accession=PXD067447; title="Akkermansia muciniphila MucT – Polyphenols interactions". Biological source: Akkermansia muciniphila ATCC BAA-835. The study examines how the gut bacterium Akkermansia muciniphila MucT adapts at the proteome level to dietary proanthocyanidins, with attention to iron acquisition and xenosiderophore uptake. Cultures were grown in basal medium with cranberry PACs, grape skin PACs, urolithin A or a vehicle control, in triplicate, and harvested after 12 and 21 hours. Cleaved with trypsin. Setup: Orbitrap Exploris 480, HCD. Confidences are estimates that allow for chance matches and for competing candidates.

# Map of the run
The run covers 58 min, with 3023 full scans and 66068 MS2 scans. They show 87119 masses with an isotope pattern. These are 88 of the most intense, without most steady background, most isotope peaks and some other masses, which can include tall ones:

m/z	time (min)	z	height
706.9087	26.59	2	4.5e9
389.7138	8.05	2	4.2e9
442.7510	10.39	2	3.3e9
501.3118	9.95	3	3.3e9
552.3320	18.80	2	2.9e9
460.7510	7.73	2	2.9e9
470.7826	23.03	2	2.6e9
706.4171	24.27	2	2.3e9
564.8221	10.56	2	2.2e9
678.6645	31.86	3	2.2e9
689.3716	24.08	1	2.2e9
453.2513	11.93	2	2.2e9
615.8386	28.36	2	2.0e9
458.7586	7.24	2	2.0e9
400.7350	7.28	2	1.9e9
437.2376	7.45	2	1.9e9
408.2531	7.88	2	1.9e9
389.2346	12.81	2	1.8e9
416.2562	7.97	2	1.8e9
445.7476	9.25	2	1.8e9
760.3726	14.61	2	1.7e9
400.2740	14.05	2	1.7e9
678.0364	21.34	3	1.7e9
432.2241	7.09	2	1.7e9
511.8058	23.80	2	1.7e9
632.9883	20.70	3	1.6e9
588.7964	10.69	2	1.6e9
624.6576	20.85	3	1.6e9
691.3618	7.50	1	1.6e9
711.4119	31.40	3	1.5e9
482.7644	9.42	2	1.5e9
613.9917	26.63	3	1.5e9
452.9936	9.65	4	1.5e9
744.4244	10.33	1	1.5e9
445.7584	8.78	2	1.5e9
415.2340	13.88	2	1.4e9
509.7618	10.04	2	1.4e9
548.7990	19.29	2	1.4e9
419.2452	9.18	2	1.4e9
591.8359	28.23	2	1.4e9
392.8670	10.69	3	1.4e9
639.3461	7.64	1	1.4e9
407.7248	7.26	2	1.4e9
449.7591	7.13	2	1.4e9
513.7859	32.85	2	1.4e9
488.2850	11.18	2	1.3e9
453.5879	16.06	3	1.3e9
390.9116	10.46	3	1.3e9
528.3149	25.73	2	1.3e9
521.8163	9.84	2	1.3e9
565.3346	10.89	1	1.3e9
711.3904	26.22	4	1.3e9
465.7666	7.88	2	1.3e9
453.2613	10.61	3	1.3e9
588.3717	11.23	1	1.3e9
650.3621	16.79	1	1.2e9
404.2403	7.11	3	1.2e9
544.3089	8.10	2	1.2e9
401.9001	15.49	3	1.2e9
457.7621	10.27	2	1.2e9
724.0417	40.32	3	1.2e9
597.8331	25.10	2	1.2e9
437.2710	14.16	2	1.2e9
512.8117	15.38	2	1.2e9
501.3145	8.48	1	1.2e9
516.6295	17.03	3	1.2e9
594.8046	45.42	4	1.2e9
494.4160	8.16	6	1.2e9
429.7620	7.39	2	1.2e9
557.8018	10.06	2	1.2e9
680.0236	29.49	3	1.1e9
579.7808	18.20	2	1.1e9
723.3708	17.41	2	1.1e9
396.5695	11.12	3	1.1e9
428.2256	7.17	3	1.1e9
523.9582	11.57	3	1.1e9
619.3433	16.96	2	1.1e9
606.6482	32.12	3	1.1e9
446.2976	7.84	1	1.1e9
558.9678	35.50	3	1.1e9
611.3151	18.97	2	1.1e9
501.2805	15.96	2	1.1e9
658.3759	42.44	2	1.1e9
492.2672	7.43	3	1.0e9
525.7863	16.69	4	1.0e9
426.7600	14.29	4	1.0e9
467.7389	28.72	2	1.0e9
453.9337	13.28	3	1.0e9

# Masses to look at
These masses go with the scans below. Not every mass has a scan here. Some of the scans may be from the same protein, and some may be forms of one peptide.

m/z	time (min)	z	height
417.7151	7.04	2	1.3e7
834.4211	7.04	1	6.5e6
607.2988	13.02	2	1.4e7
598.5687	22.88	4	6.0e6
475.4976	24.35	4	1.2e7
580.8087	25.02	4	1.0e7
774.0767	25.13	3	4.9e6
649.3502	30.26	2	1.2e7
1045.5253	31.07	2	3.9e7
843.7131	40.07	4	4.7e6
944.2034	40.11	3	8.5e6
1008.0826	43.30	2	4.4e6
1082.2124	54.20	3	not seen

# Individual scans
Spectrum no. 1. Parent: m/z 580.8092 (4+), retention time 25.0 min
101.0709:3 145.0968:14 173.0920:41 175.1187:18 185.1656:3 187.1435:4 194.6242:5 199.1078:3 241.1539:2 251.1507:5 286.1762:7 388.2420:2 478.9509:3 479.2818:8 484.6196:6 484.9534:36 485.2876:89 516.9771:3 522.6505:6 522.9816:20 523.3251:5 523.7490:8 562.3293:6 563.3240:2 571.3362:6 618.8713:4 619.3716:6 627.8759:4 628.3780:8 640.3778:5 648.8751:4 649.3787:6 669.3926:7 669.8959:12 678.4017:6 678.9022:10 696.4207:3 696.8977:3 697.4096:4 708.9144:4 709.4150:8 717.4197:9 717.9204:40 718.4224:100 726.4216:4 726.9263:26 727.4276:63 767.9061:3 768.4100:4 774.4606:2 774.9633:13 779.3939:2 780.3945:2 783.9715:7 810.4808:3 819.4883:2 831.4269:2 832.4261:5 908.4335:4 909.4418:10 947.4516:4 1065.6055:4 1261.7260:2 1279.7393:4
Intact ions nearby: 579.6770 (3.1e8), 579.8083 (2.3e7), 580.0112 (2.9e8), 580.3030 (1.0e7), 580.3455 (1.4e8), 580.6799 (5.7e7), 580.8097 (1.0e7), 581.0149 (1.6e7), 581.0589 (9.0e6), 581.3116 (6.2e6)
Assigned peaks: 101.0709 Imm-Q; 175.1187 y1; 187.1435 a2; 562.3293 y9-H2O²⁺; 571.3362 y9²⁺; 649.3787 y5
Assignment: TLQLAQECYEKHKVLTYPR, probability 60%
Source protein: DNA topoisomerase (Amuc_0898, B2UQJ6), if the peptide is right

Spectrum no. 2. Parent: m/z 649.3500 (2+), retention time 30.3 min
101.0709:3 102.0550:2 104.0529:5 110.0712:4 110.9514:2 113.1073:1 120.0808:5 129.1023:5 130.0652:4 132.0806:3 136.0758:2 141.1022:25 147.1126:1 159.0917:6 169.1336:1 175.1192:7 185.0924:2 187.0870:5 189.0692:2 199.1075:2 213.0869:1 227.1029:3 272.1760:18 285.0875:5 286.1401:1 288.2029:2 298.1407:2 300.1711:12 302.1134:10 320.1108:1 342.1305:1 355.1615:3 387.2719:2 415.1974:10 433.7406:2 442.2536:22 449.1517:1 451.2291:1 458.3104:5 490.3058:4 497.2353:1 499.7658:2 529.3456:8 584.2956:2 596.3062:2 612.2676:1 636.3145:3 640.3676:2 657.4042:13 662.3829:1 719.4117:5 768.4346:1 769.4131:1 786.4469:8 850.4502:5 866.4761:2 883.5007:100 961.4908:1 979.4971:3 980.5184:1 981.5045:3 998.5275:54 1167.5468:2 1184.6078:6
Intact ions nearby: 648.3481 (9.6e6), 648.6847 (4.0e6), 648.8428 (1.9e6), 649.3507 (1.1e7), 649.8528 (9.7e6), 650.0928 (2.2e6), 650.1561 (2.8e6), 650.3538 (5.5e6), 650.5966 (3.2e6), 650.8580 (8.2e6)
Assigned peaks: 101.0709 Imm-Q; 102.0550 Imm-E; 159.0917 Imm-W; 175.1192 y1; 185.0924 DP-CO internal; 199.1075 PE-CO internal; 213.0869 DP internal; 227.1029 PE internal; 272.1760 a2; 288.2029 y2; 300.1711 b2; 302.1134 WD internal; 342.1305 DPE internal; 355.1615 PEQ internal; 387.2719 y3; 415.1974 b3; 433.7406 y8-NH3²⁺; 442.2536 y8²⁺; 458.3104 y4; 497.2353 PEQAA internal; 499.7658 y9²⁺; 529.3456 y5; 584.2956 y10-NH3²⁺; 596.3062 PEQAAV internal; 657.4042 y6; 768.4346 y7-H2O; 786.4469 y7; 866.4761 y8-NH3; 883.5007 y8; 980.5184 y9-H2O; 981.5045 y9-NH3; 998.5275 y9; 1184.6078 y10
Assignment: IWDPEQAAVIR, probability 99%
Source protein: DNA topoisomerase (Amuc_0898, B2UQJ6)
Probably co-isolated: MGMEMGTAPFVK, 2+, precursor 649.80. Ions: 147.1126 y1; 189.0692 b2; 320.1108 b3; 449.1517 b4; 490.3058 y4; 662.3829 y6; 719.4117 y7; 850.4502 y8; 979.4971 y9; 1167.5468 y11

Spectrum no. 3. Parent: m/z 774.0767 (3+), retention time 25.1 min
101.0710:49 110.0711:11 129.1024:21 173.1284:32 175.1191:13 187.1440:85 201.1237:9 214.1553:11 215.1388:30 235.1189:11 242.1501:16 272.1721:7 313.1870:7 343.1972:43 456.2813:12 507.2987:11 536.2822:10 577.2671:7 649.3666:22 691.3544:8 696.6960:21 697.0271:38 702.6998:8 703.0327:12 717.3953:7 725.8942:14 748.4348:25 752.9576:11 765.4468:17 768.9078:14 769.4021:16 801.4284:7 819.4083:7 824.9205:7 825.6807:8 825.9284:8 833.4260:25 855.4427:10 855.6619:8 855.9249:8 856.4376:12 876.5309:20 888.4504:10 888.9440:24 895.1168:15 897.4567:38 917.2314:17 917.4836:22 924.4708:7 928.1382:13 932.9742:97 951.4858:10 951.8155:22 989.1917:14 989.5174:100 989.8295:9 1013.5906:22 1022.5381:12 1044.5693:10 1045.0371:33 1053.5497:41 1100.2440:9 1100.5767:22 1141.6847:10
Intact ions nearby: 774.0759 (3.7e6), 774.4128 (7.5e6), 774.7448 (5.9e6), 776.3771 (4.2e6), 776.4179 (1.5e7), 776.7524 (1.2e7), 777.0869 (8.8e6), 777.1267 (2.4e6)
Assigned peaks: 101.0710 Imm-Q; 110.0711 Imm-H; 175.1191 y1; 187.1440 a2; 214.1553 LQ-CO internal; 215.1388 b2; 242.1501 LQ internal; 272.1721 y2; 313.1870 QLA internal; 343.1972 b3; 456.2813 b4; 507.2987 y8²⁺; 536.2822 y4; 649.3666 y5; 702.6998 y17³⁺; 703.0327 y17³⁺ isotope; 717.3953 y11²⁺; 748.4348 y6; 768.9078 y12²⁺; 833.4260 y13²⁺; 876.5309 y7; 888.4504 y14-H2O²⁺; 888.9440 y14-NH3²⁺; 897.4567 y14²⁺; 932.9742 y15²⁺; 989.5174 y16²⁺; 1013.5906 y8; 1045.0371 y17-NH3²⁺; 1053.5497 y17²⁺; 1141.6847 y9
Assignment: TLQLAQECYEKHKVLTYPR, probability 99%
Source protein: DNA topoisomerase (Amuc_0898, B2UQJ6)

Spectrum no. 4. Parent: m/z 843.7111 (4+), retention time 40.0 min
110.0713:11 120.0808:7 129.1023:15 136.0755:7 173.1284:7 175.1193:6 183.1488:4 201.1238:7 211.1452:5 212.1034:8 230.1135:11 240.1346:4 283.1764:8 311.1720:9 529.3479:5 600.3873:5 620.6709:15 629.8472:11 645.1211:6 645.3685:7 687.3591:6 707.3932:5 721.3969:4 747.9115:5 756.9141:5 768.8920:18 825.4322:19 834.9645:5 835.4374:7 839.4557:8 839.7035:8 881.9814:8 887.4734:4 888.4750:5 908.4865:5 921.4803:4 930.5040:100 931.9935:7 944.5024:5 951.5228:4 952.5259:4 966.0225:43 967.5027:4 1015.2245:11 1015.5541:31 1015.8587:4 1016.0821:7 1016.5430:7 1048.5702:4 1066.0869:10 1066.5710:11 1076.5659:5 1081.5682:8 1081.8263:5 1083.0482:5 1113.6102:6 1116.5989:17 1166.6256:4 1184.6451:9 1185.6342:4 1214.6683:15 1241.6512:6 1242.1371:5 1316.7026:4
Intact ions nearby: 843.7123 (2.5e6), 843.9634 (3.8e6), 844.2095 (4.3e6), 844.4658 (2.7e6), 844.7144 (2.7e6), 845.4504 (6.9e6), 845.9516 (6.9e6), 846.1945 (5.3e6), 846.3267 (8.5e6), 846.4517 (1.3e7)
Assigned peaks: 136.0755 Imm-Y; 173.1284 TV-CO internal; 175.1193 y1; 183.1488 PL-CO internal; 201.1238 TV internal; 211.1452 PL internal; 212.1034 b3-H2O; 230.1135 b3; 311.1720 b4-H2O; 620.6709 y16³⁺; 629.8472 y11²⁺; 687.3591 y12²⁺; 721.3969 b14²⁺; 747.9115 b15-H2O²⁺; 756.9141 b15²⁺; 768.8920 y13²⁺; 825.4322 y14²⁺; 839.4557 p-NH3⁴⁺; 839.7035 p-NH3⁴⁺ isotope; 881.9814 y15²⁺; 930.5040 y16²⁺; 944.5024 b9; 966.0225 y17²⁺; 1015.2245 y27³⁺; 1015.5541 y18²⁺; 1048.5702 b20-H2O²⁺; 1066.0869 y19²⁺; 1066.5710 b30³⁺; 1116.5989 y20²⁺; 1214.6683 y22²⁺
Assignment: AGTVTEEKKPVTTVAPLLYDLTSLQREAANR, probability 90%
Source protein: DNA topoisomerase (Amuc_0898, B2UQJ6)

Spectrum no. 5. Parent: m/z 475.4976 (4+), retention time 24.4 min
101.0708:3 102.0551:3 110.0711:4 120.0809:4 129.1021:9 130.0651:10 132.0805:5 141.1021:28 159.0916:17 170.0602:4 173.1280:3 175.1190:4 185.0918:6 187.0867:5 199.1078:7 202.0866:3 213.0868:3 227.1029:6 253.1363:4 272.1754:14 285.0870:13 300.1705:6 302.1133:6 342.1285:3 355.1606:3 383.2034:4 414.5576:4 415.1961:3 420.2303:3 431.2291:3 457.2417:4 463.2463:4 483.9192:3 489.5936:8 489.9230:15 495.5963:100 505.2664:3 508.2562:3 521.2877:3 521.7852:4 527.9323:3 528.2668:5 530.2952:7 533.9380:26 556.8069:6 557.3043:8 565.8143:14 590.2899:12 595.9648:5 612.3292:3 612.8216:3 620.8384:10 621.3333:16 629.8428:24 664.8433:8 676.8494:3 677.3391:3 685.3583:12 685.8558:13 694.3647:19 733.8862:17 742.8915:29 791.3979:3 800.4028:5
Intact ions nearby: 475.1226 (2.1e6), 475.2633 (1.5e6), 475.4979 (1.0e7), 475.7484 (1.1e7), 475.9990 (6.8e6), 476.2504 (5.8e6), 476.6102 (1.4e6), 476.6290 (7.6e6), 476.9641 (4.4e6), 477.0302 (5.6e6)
Against scan 2, this peptide measures about 601.28 Da heavier. The peaks in common include scan 2's b2, b3 and y1. Shifted by that mass, divided by the ion's charge: that scan's y8²⁺ to 742.8915 (y12²⁺ here), y9²⁺ to 800.4028 (y13²⁺ here).
Assigned peaks: 101.0708 Imm-Q; 102.0551 Imm-E; 159.0916 Imm-W; 175.1190 y1; 185.0918 DP-CO internal; 199.1078 PE-CO internal; 213.0868 DP internal; 227.1029 PE internal; 253.1363 y3²⁺; 272.1754 a2; 300.1705 b2; 302.1133 WD internal; 342.1285 DPE internal; 355.1606 PEQ internal; 415.1961 b3; 420.2303 y10³⁺; 463.2463 y11³⁺; 495.5963 y12³⁺; 505.2664 y3; 521.2877 y8-H2O²⁺; 521.7852 y8-NH3²⁺; 530.2952 y8²⁺; 533.9380 y13³⁺; 556.8069 y9-H2O²⁺; 557.3043 y9-NH3²⁺; 565.8143 y9²⁺; 595.9648 y14³⁺; 620.8384 y10-H2O²⁺; 621.3333 y10-NH3²⁺; 629.8428 y10²⁺; 685.3583 y11-H2O²⁺; 685.8558 y11-NH3²⁺; 694.3647 y11²⁺; 733.8862 y12-H2O²⁺; 742.8915 y12²⁺; 791.3979 y13-H2O²⁺; 800.4028 y13²⁺
Assignment: IWDPEQAAVIRDRC[+71.0371]R, probability 70%
Source protein: DNA topoisomerase (Amuc_0898, B2UQJ6), if the peptide is right

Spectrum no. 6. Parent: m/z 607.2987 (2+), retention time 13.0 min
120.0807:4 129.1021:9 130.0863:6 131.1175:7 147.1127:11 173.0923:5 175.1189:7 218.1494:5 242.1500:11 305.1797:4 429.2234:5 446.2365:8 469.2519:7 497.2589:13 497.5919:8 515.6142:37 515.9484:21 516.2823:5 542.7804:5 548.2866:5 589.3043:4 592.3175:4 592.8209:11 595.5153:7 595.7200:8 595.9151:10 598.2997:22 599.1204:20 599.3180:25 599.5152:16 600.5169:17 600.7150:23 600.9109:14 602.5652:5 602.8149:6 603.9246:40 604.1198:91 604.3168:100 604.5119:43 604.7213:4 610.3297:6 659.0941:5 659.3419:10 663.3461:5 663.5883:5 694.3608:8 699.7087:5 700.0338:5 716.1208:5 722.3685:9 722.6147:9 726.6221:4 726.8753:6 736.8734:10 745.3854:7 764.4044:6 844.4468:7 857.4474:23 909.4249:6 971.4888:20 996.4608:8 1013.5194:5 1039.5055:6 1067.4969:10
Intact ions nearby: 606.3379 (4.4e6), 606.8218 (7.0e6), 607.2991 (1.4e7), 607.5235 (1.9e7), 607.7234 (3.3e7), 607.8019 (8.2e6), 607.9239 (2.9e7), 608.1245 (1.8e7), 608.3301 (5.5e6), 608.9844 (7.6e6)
Assigned peaks: 120.0807 Imm-F; 129.1021 y1-H2O; 130.0863 y1-NH3; 147.1127 y1; 173.0923 a2; 218.1494 y2; 305.1797 y3; 542.7804 y10²⁺; 598.2997 p-H2O²⁺; 909.4249 b8; 996.4608 b9; 1013.5194 y9; 1067.4969 b10
Assignment: EAANRYGFSAK, probability 90%
Source protein: DNA topoisomerase (Amuc_0898, B2UQJ6)

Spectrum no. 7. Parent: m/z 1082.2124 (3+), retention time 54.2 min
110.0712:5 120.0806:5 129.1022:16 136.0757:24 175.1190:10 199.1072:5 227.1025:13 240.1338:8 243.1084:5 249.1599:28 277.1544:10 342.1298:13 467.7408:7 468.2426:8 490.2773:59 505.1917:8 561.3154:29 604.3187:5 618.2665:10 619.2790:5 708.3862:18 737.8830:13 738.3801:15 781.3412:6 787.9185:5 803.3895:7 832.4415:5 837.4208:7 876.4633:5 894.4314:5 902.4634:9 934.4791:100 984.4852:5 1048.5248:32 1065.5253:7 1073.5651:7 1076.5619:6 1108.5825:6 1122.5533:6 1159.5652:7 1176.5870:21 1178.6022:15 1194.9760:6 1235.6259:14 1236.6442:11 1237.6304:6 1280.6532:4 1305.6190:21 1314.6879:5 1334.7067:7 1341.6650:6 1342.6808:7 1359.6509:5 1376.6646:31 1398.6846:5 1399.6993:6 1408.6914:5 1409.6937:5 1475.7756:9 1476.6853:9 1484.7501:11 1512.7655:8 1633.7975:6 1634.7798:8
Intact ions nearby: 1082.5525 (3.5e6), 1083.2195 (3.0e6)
Assigned peaks: 120.0806 Imm-F; 136.0757 Imm-Y; 175.1190 y1; 199.1072 PE-CO internal; 227.1025 PE internal; 243.1084 QN internal; 249.1599 a2; 277.1544 b2; 342.1298 PED internal; 467.7408 y8²⁺; 468.2426 y8²⁺ isotope; 490.2773 y4; 505.1917 PEDY internal; 561.3154 y5; 618.2665 b5; 708.3862 y6; 738.3801 y13²⁺; 781.3412 b6; 837.4208 y7; 876.4633 b16-NH3²⁺; 894.4314 b7; 934.4791 y8; 1048.5248 y9; 1159.5652 y10-NH3; 1176.5870 y10; 1178.6022 b10; 1305.6190 y11; 1341.6650 b11; 1359.6509 y12-NH3; 1376.6646 y12; 1398.6846 b12; 1399.6993 b12 isotope; 1633.7975 y15
Assignment: YLPEDYLGKVYGIVGTVAEQNPEFAPFAR selected as M+1, probability 90%
Source protein: DNA topoisomerase (Amuc_0898, B2UQJ6)

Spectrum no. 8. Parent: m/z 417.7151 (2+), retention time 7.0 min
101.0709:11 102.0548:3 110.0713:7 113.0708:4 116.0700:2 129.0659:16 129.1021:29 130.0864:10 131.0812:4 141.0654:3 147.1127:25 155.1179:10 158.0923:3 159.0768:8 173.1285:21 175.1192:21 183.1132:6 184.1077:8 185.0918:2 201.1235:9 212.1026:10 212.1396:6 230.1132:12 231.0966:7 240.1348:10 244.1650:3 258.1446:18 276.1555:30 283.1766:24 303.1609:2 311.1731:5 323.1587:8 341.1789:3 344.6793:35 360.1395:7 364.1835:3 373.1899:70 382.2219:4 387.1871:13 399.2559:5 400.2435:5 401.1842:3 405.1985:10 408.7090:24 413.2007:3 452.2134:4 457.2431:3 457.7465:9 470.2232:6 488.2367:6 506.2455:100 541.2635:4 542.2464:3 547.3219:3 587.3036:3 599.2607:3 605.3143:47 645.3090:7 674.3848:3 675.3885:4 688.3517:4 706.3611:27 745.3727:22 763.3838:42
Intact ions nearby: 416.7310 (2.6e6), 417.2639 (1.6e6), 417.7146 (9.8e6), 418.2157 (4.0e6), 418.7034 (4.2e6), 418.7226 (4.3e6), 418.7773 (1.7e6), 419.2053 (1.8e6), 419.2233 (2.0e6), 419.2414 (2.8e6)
Assigned peaks: 101.0709 a2; 102.0548 Imm-E; 129.0659 b2; 129.1021 y1-H2O; 130.0864 y1-NH3; 131.0812 GT-CO internal; 141.0654 GT-H2O internal; 147.1127 y1; 159.0768 GT internal; 173.1285 TV-CO internal; 183.1132 TV-H2O internal; 201.1235 TV internal; 212.1026 b3-H2O; 230.1132 b3; 231.0966 TE internal; 258.1446 y2-H2O; 276.1555 y2; 303.1609 y5²⁺; 311.1731 b4-H2O; 344.6793 y6-H2O²⁺; 360.1395 TEE internal; 373.1899 y7-H2O²⁺; 387.1871 y3-H2O; 405.1985 y3; 408.7090 p-H2O²⁺; 488.2367 y4-H2O; 506.2455 y4; 541.2635 b6-H2O; 587.3036 y5-H2O; 605.3143 y5; 688.3517 y6-H2O; 706.3611 y6; 745.3727 y7-H2O; 763.3838 y7
Assignment: AGTVTEEK, probability 99%
Source protein: DNA topoisomerase (Amuc_0898, B2UQJ6)

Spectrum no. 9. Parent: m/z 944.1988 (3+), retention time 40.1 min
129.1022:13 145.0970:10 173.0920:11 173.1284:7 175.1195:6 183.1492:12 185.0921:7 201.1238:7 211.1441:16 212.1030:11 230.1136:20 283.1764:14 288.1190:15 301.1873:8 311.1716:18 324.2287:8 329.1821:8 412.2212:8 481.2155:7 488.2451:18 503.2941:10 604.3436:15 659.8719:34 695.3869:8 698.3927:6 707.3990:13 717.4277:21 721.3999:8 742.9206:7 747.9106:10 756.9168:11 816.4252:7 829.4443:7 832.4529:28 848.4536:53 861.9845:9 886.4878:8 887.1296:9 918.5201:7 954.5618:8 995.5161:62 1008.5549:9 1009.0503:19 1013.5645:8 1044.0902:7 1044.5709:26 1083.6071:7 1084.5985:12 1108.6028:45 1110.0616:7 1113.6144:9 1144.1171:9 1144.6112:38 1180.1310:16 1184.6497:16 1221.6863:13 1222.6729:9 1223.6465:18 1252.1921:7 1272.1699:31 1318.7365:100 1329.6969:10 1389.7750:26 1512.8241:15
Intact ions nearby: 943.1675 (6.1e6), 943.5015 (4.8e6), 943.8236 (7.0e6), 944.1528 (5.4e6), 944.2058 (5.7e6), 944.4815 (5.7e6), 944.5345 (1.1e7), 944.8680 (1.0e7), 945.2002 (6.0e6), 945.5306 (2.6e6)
Against scan 4, this peptide measures about 541.24 Da lighter. Shared peaks include scan 4's b3, b14²⁺, b15²⁺ and y1. Moved by the same mass, divided by the ion's charge: that scan's y16²⁺ to 659.8719 (y11²⁺ here), y17²⁺ to 695.3869 (y12²⁺ here).
Assigned peaks: 173.1284 TV-CO internal; 175.1195 y1; 183.1492 PL-CO internal; 201.1238 TV internal; 211.1441 PL internal; 212.1030 b3-H2O; 230.1136 b3; 301.1873 a4; 311.1716 b4-H2O; 324.2287 PLL internal; 329.1821 b4; 412.2212 b5-H2O; 503.2941 y4; 604.3436 y5; 659.8719 y11²⁺; 695.3869 y12²⁺; 717.4277 y6; 721.3999 b14²⁺; 747.9106 b15-H2O²⁺; 756.9168 b15²⁺; 832.4529 y7; 861.9845 b17²⁺; 918.5201 b18²⁺; 995.5161 y8; 1108.6028 y9; 1221.6863 y10; 1318.7365 y11; 1389.7750 y12; 1512.8241 b15
Assignment: AGTVTEEKKPVTTVAPLLYDLTSLQR, probability 90%
Source protein: DNA topoisomerase (Amuc_0898, B2UQJ6)

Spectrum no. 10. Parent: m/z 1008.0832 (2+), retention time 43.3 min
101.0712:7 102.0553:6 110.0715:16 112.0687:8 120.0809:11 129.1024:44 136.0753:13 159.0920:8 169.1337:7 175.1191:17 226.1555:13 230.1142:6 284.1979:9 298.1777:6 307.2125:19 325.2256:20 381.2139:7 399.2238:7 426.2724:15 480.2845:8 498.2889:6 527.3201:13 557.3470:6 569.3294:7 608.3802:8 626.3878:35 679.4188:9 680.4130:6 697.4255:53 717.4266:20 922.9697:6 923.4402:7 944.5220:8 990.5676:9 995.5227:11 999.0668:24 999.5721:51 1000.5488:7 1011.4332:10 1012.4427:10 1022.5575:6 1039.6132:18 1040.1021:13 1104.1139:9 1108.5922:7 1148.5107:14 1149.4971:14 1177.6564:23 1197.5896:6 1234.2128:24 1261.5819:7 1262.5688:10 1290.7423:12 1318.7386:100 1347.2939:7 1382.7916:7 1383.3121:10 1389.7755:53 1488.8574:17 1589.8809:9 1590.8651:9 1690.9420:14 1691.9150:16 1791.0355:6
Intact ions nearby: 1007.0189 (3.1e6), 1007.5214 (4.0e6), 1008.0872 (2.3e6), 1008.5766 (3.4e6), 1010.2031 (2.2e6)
Against scan 9, the neutral mass is about 815.42 Da lighter. The peaks in common include scan 9's y1, y6, y8, y9, y11 and y12.
Assigned peaks: 101.0712 Imm-Q; 136.0753 Imm-Y; 175.1191 y1; 226.1555 b2; 298.1777 PVT internal; 307.2125 b3-H2O; 325.2256 b3; 399.2238 PVTT internal; 426.2724 b4; 527.3201 b5; 569.3294 PVTTVA internal; 608.3802 b6-H2O; 626.3878 b6; 679.4188 b7-H2O; 697.4255 b7; 717.4266 y6; 995.5227 y8; 999.5721 p-NH3²⁺; 1108.5922 y9; 1318.7386 y11; 1389.7755 y12; 1488.8574 y13; 1589.8809 y14; 1690.9420 y15
Assignment: KPVTTVAPLLYDLTSLQR, probability 99%
Source protein: DNA topoisomerase (Amuc_0898, B2UQJ6)

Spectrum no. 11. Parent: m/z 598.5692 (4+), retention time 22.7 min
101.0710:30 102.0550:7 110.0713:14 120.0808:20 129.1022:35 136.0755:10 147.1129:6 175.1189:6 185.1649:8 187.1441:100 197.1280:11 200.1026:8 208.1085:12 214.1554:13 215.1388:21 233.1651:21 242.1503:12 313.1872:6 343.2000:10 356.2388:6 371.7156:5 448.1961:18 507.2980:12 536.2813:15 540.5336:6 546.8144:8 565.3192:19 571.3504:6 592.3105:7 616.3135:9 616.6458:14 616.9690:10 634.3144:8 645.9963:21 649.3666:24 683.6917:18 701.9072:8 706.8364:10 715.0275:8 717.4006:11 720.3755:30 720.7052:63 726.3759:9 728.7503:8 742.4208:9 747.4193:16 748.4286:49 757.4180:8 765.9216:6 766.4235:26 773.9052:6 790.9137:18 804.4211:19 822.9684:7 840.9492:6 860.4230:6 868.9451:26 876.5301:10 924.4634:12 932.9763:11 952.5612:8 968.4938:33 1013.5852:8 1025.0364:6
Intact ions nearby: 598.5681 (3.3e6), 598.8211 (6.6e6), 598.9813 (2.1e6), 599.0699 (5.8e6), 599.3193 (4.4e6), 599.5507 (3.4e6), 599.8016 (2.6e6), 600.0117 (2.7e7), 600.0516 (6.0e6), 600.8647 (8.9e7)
Against scan 3, the neutral mass is about 71.04 Da heavier. The peaks in common include scan 3's y1, y4, y5, y6, y7, y8, y8²⁺ and y11²⁺. Shifted by that mass, divided by the ion's charge: scan 3's y12²⁺ to 804.4211, y13²⁺ to 868.9451, y14²⁺ to 932.9763, y15²⁺ to 968.4938, y16²⁺ to 1025.0364.
Assigned peaks: 101.0710 Imm-Q; 102.0550 Imm-E; 110.0713 Imm-H; 136.0755 Imm-Y; 175.1189 y1; 187.1441 a2; 197.1280 b2-H2O; 200.1026 AQ internal; 214.1554 LQ-CO internal; 215.1388 b2; 242.1503 LQ internal; 313.1872 QLA internal; 343.2000 b3; 507.2980 y8²⁺; 536.2813 y4; 571.3504 y9²⁺; 645.9963 y15³⁺; 649.3666 y5; 683.6917 y16³⁺; 717.4006 y11²⁺; 726.3759 y17³⁺; 748.4286 y6; 804.4211 y12²⁺; 860.4230 y13-NH3²⁺; 868.9451 y13²⁺; 876.5301 y7; 924.4634 y14-NH3²⁺; 932.9763 y14²⁺; 968.4938 y15²⁺; 1013.5852 y8; 1025.0364 y16²⁺
Assignment: TLQLAQEC[+71.0371]YEKHKVLTYPR, probability 90%
Source protein: DNA topoisomerase (Amuc_0898, B2UQJ6)

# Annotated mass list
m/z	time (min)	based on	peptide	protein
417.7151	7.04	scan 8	AGTVTEEK	DNA topoisomerase (B2UQJ6)
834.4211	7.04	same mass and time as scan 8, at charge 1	AGTVTEEK	DNA topoisomerase (B2UQJ6)
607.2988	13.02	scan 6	EAANRYGFSAK	DNA topoisomerase (B2UQJ6)
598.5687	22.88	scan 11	TLQLAQEC[+71.0371]YEKHKVLTYPR	DNA topoisomerase (B2UQJ6)
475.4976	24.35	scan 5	IWDPEQAAVIRDRC[+71.0371]R (uncertain)	DNA topoisomerase (B2UQJ6), if the peptide is right
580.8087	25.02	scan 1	TLQLAQECYEKHKVLTYPR (uncertain)	DNA topoisomerase (B2UQJ6), if the peptide is right
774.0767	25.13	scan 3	TLQLAQECYEKHKVLTYPR	DNA topoisomerase (B2UQJ6)
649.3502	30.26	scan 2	IWDPEQAAVIR	DNA topoisomerase (B2UQJ6)
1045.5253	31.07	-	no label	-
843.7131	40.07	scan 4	AGTVTEEKKPVTTVAPLLYDLTSLQREAANR	DNA topoisomerase (B2UQJ6)
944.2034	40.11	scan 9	AGTVTEEKKPVTTVAPLLYDLTSLQR	DNA topoisomerase (B2UQJ6)
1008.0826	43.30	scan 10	KPVTTVAPLLYDLTSLQR	DNA topoisomerase (B2UQJ6)
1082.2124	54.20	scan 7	YLPEDYLGKVYGIVGTVAEQNPEFAPFAR selected as M+1	DNA topoisomerase (B2UQJ6)

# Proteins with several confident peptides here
- Scans 2, 3, 4, 6, 7, 8, 9, 10 and 11: 8 peptides of DNA topoisomerase (Amuc_0898, B2UQJ6). These scans cover residues 260-270, 277-313, 315-333 and 338-366 of its 869 residues. Scans 1 and 5 may belong here too.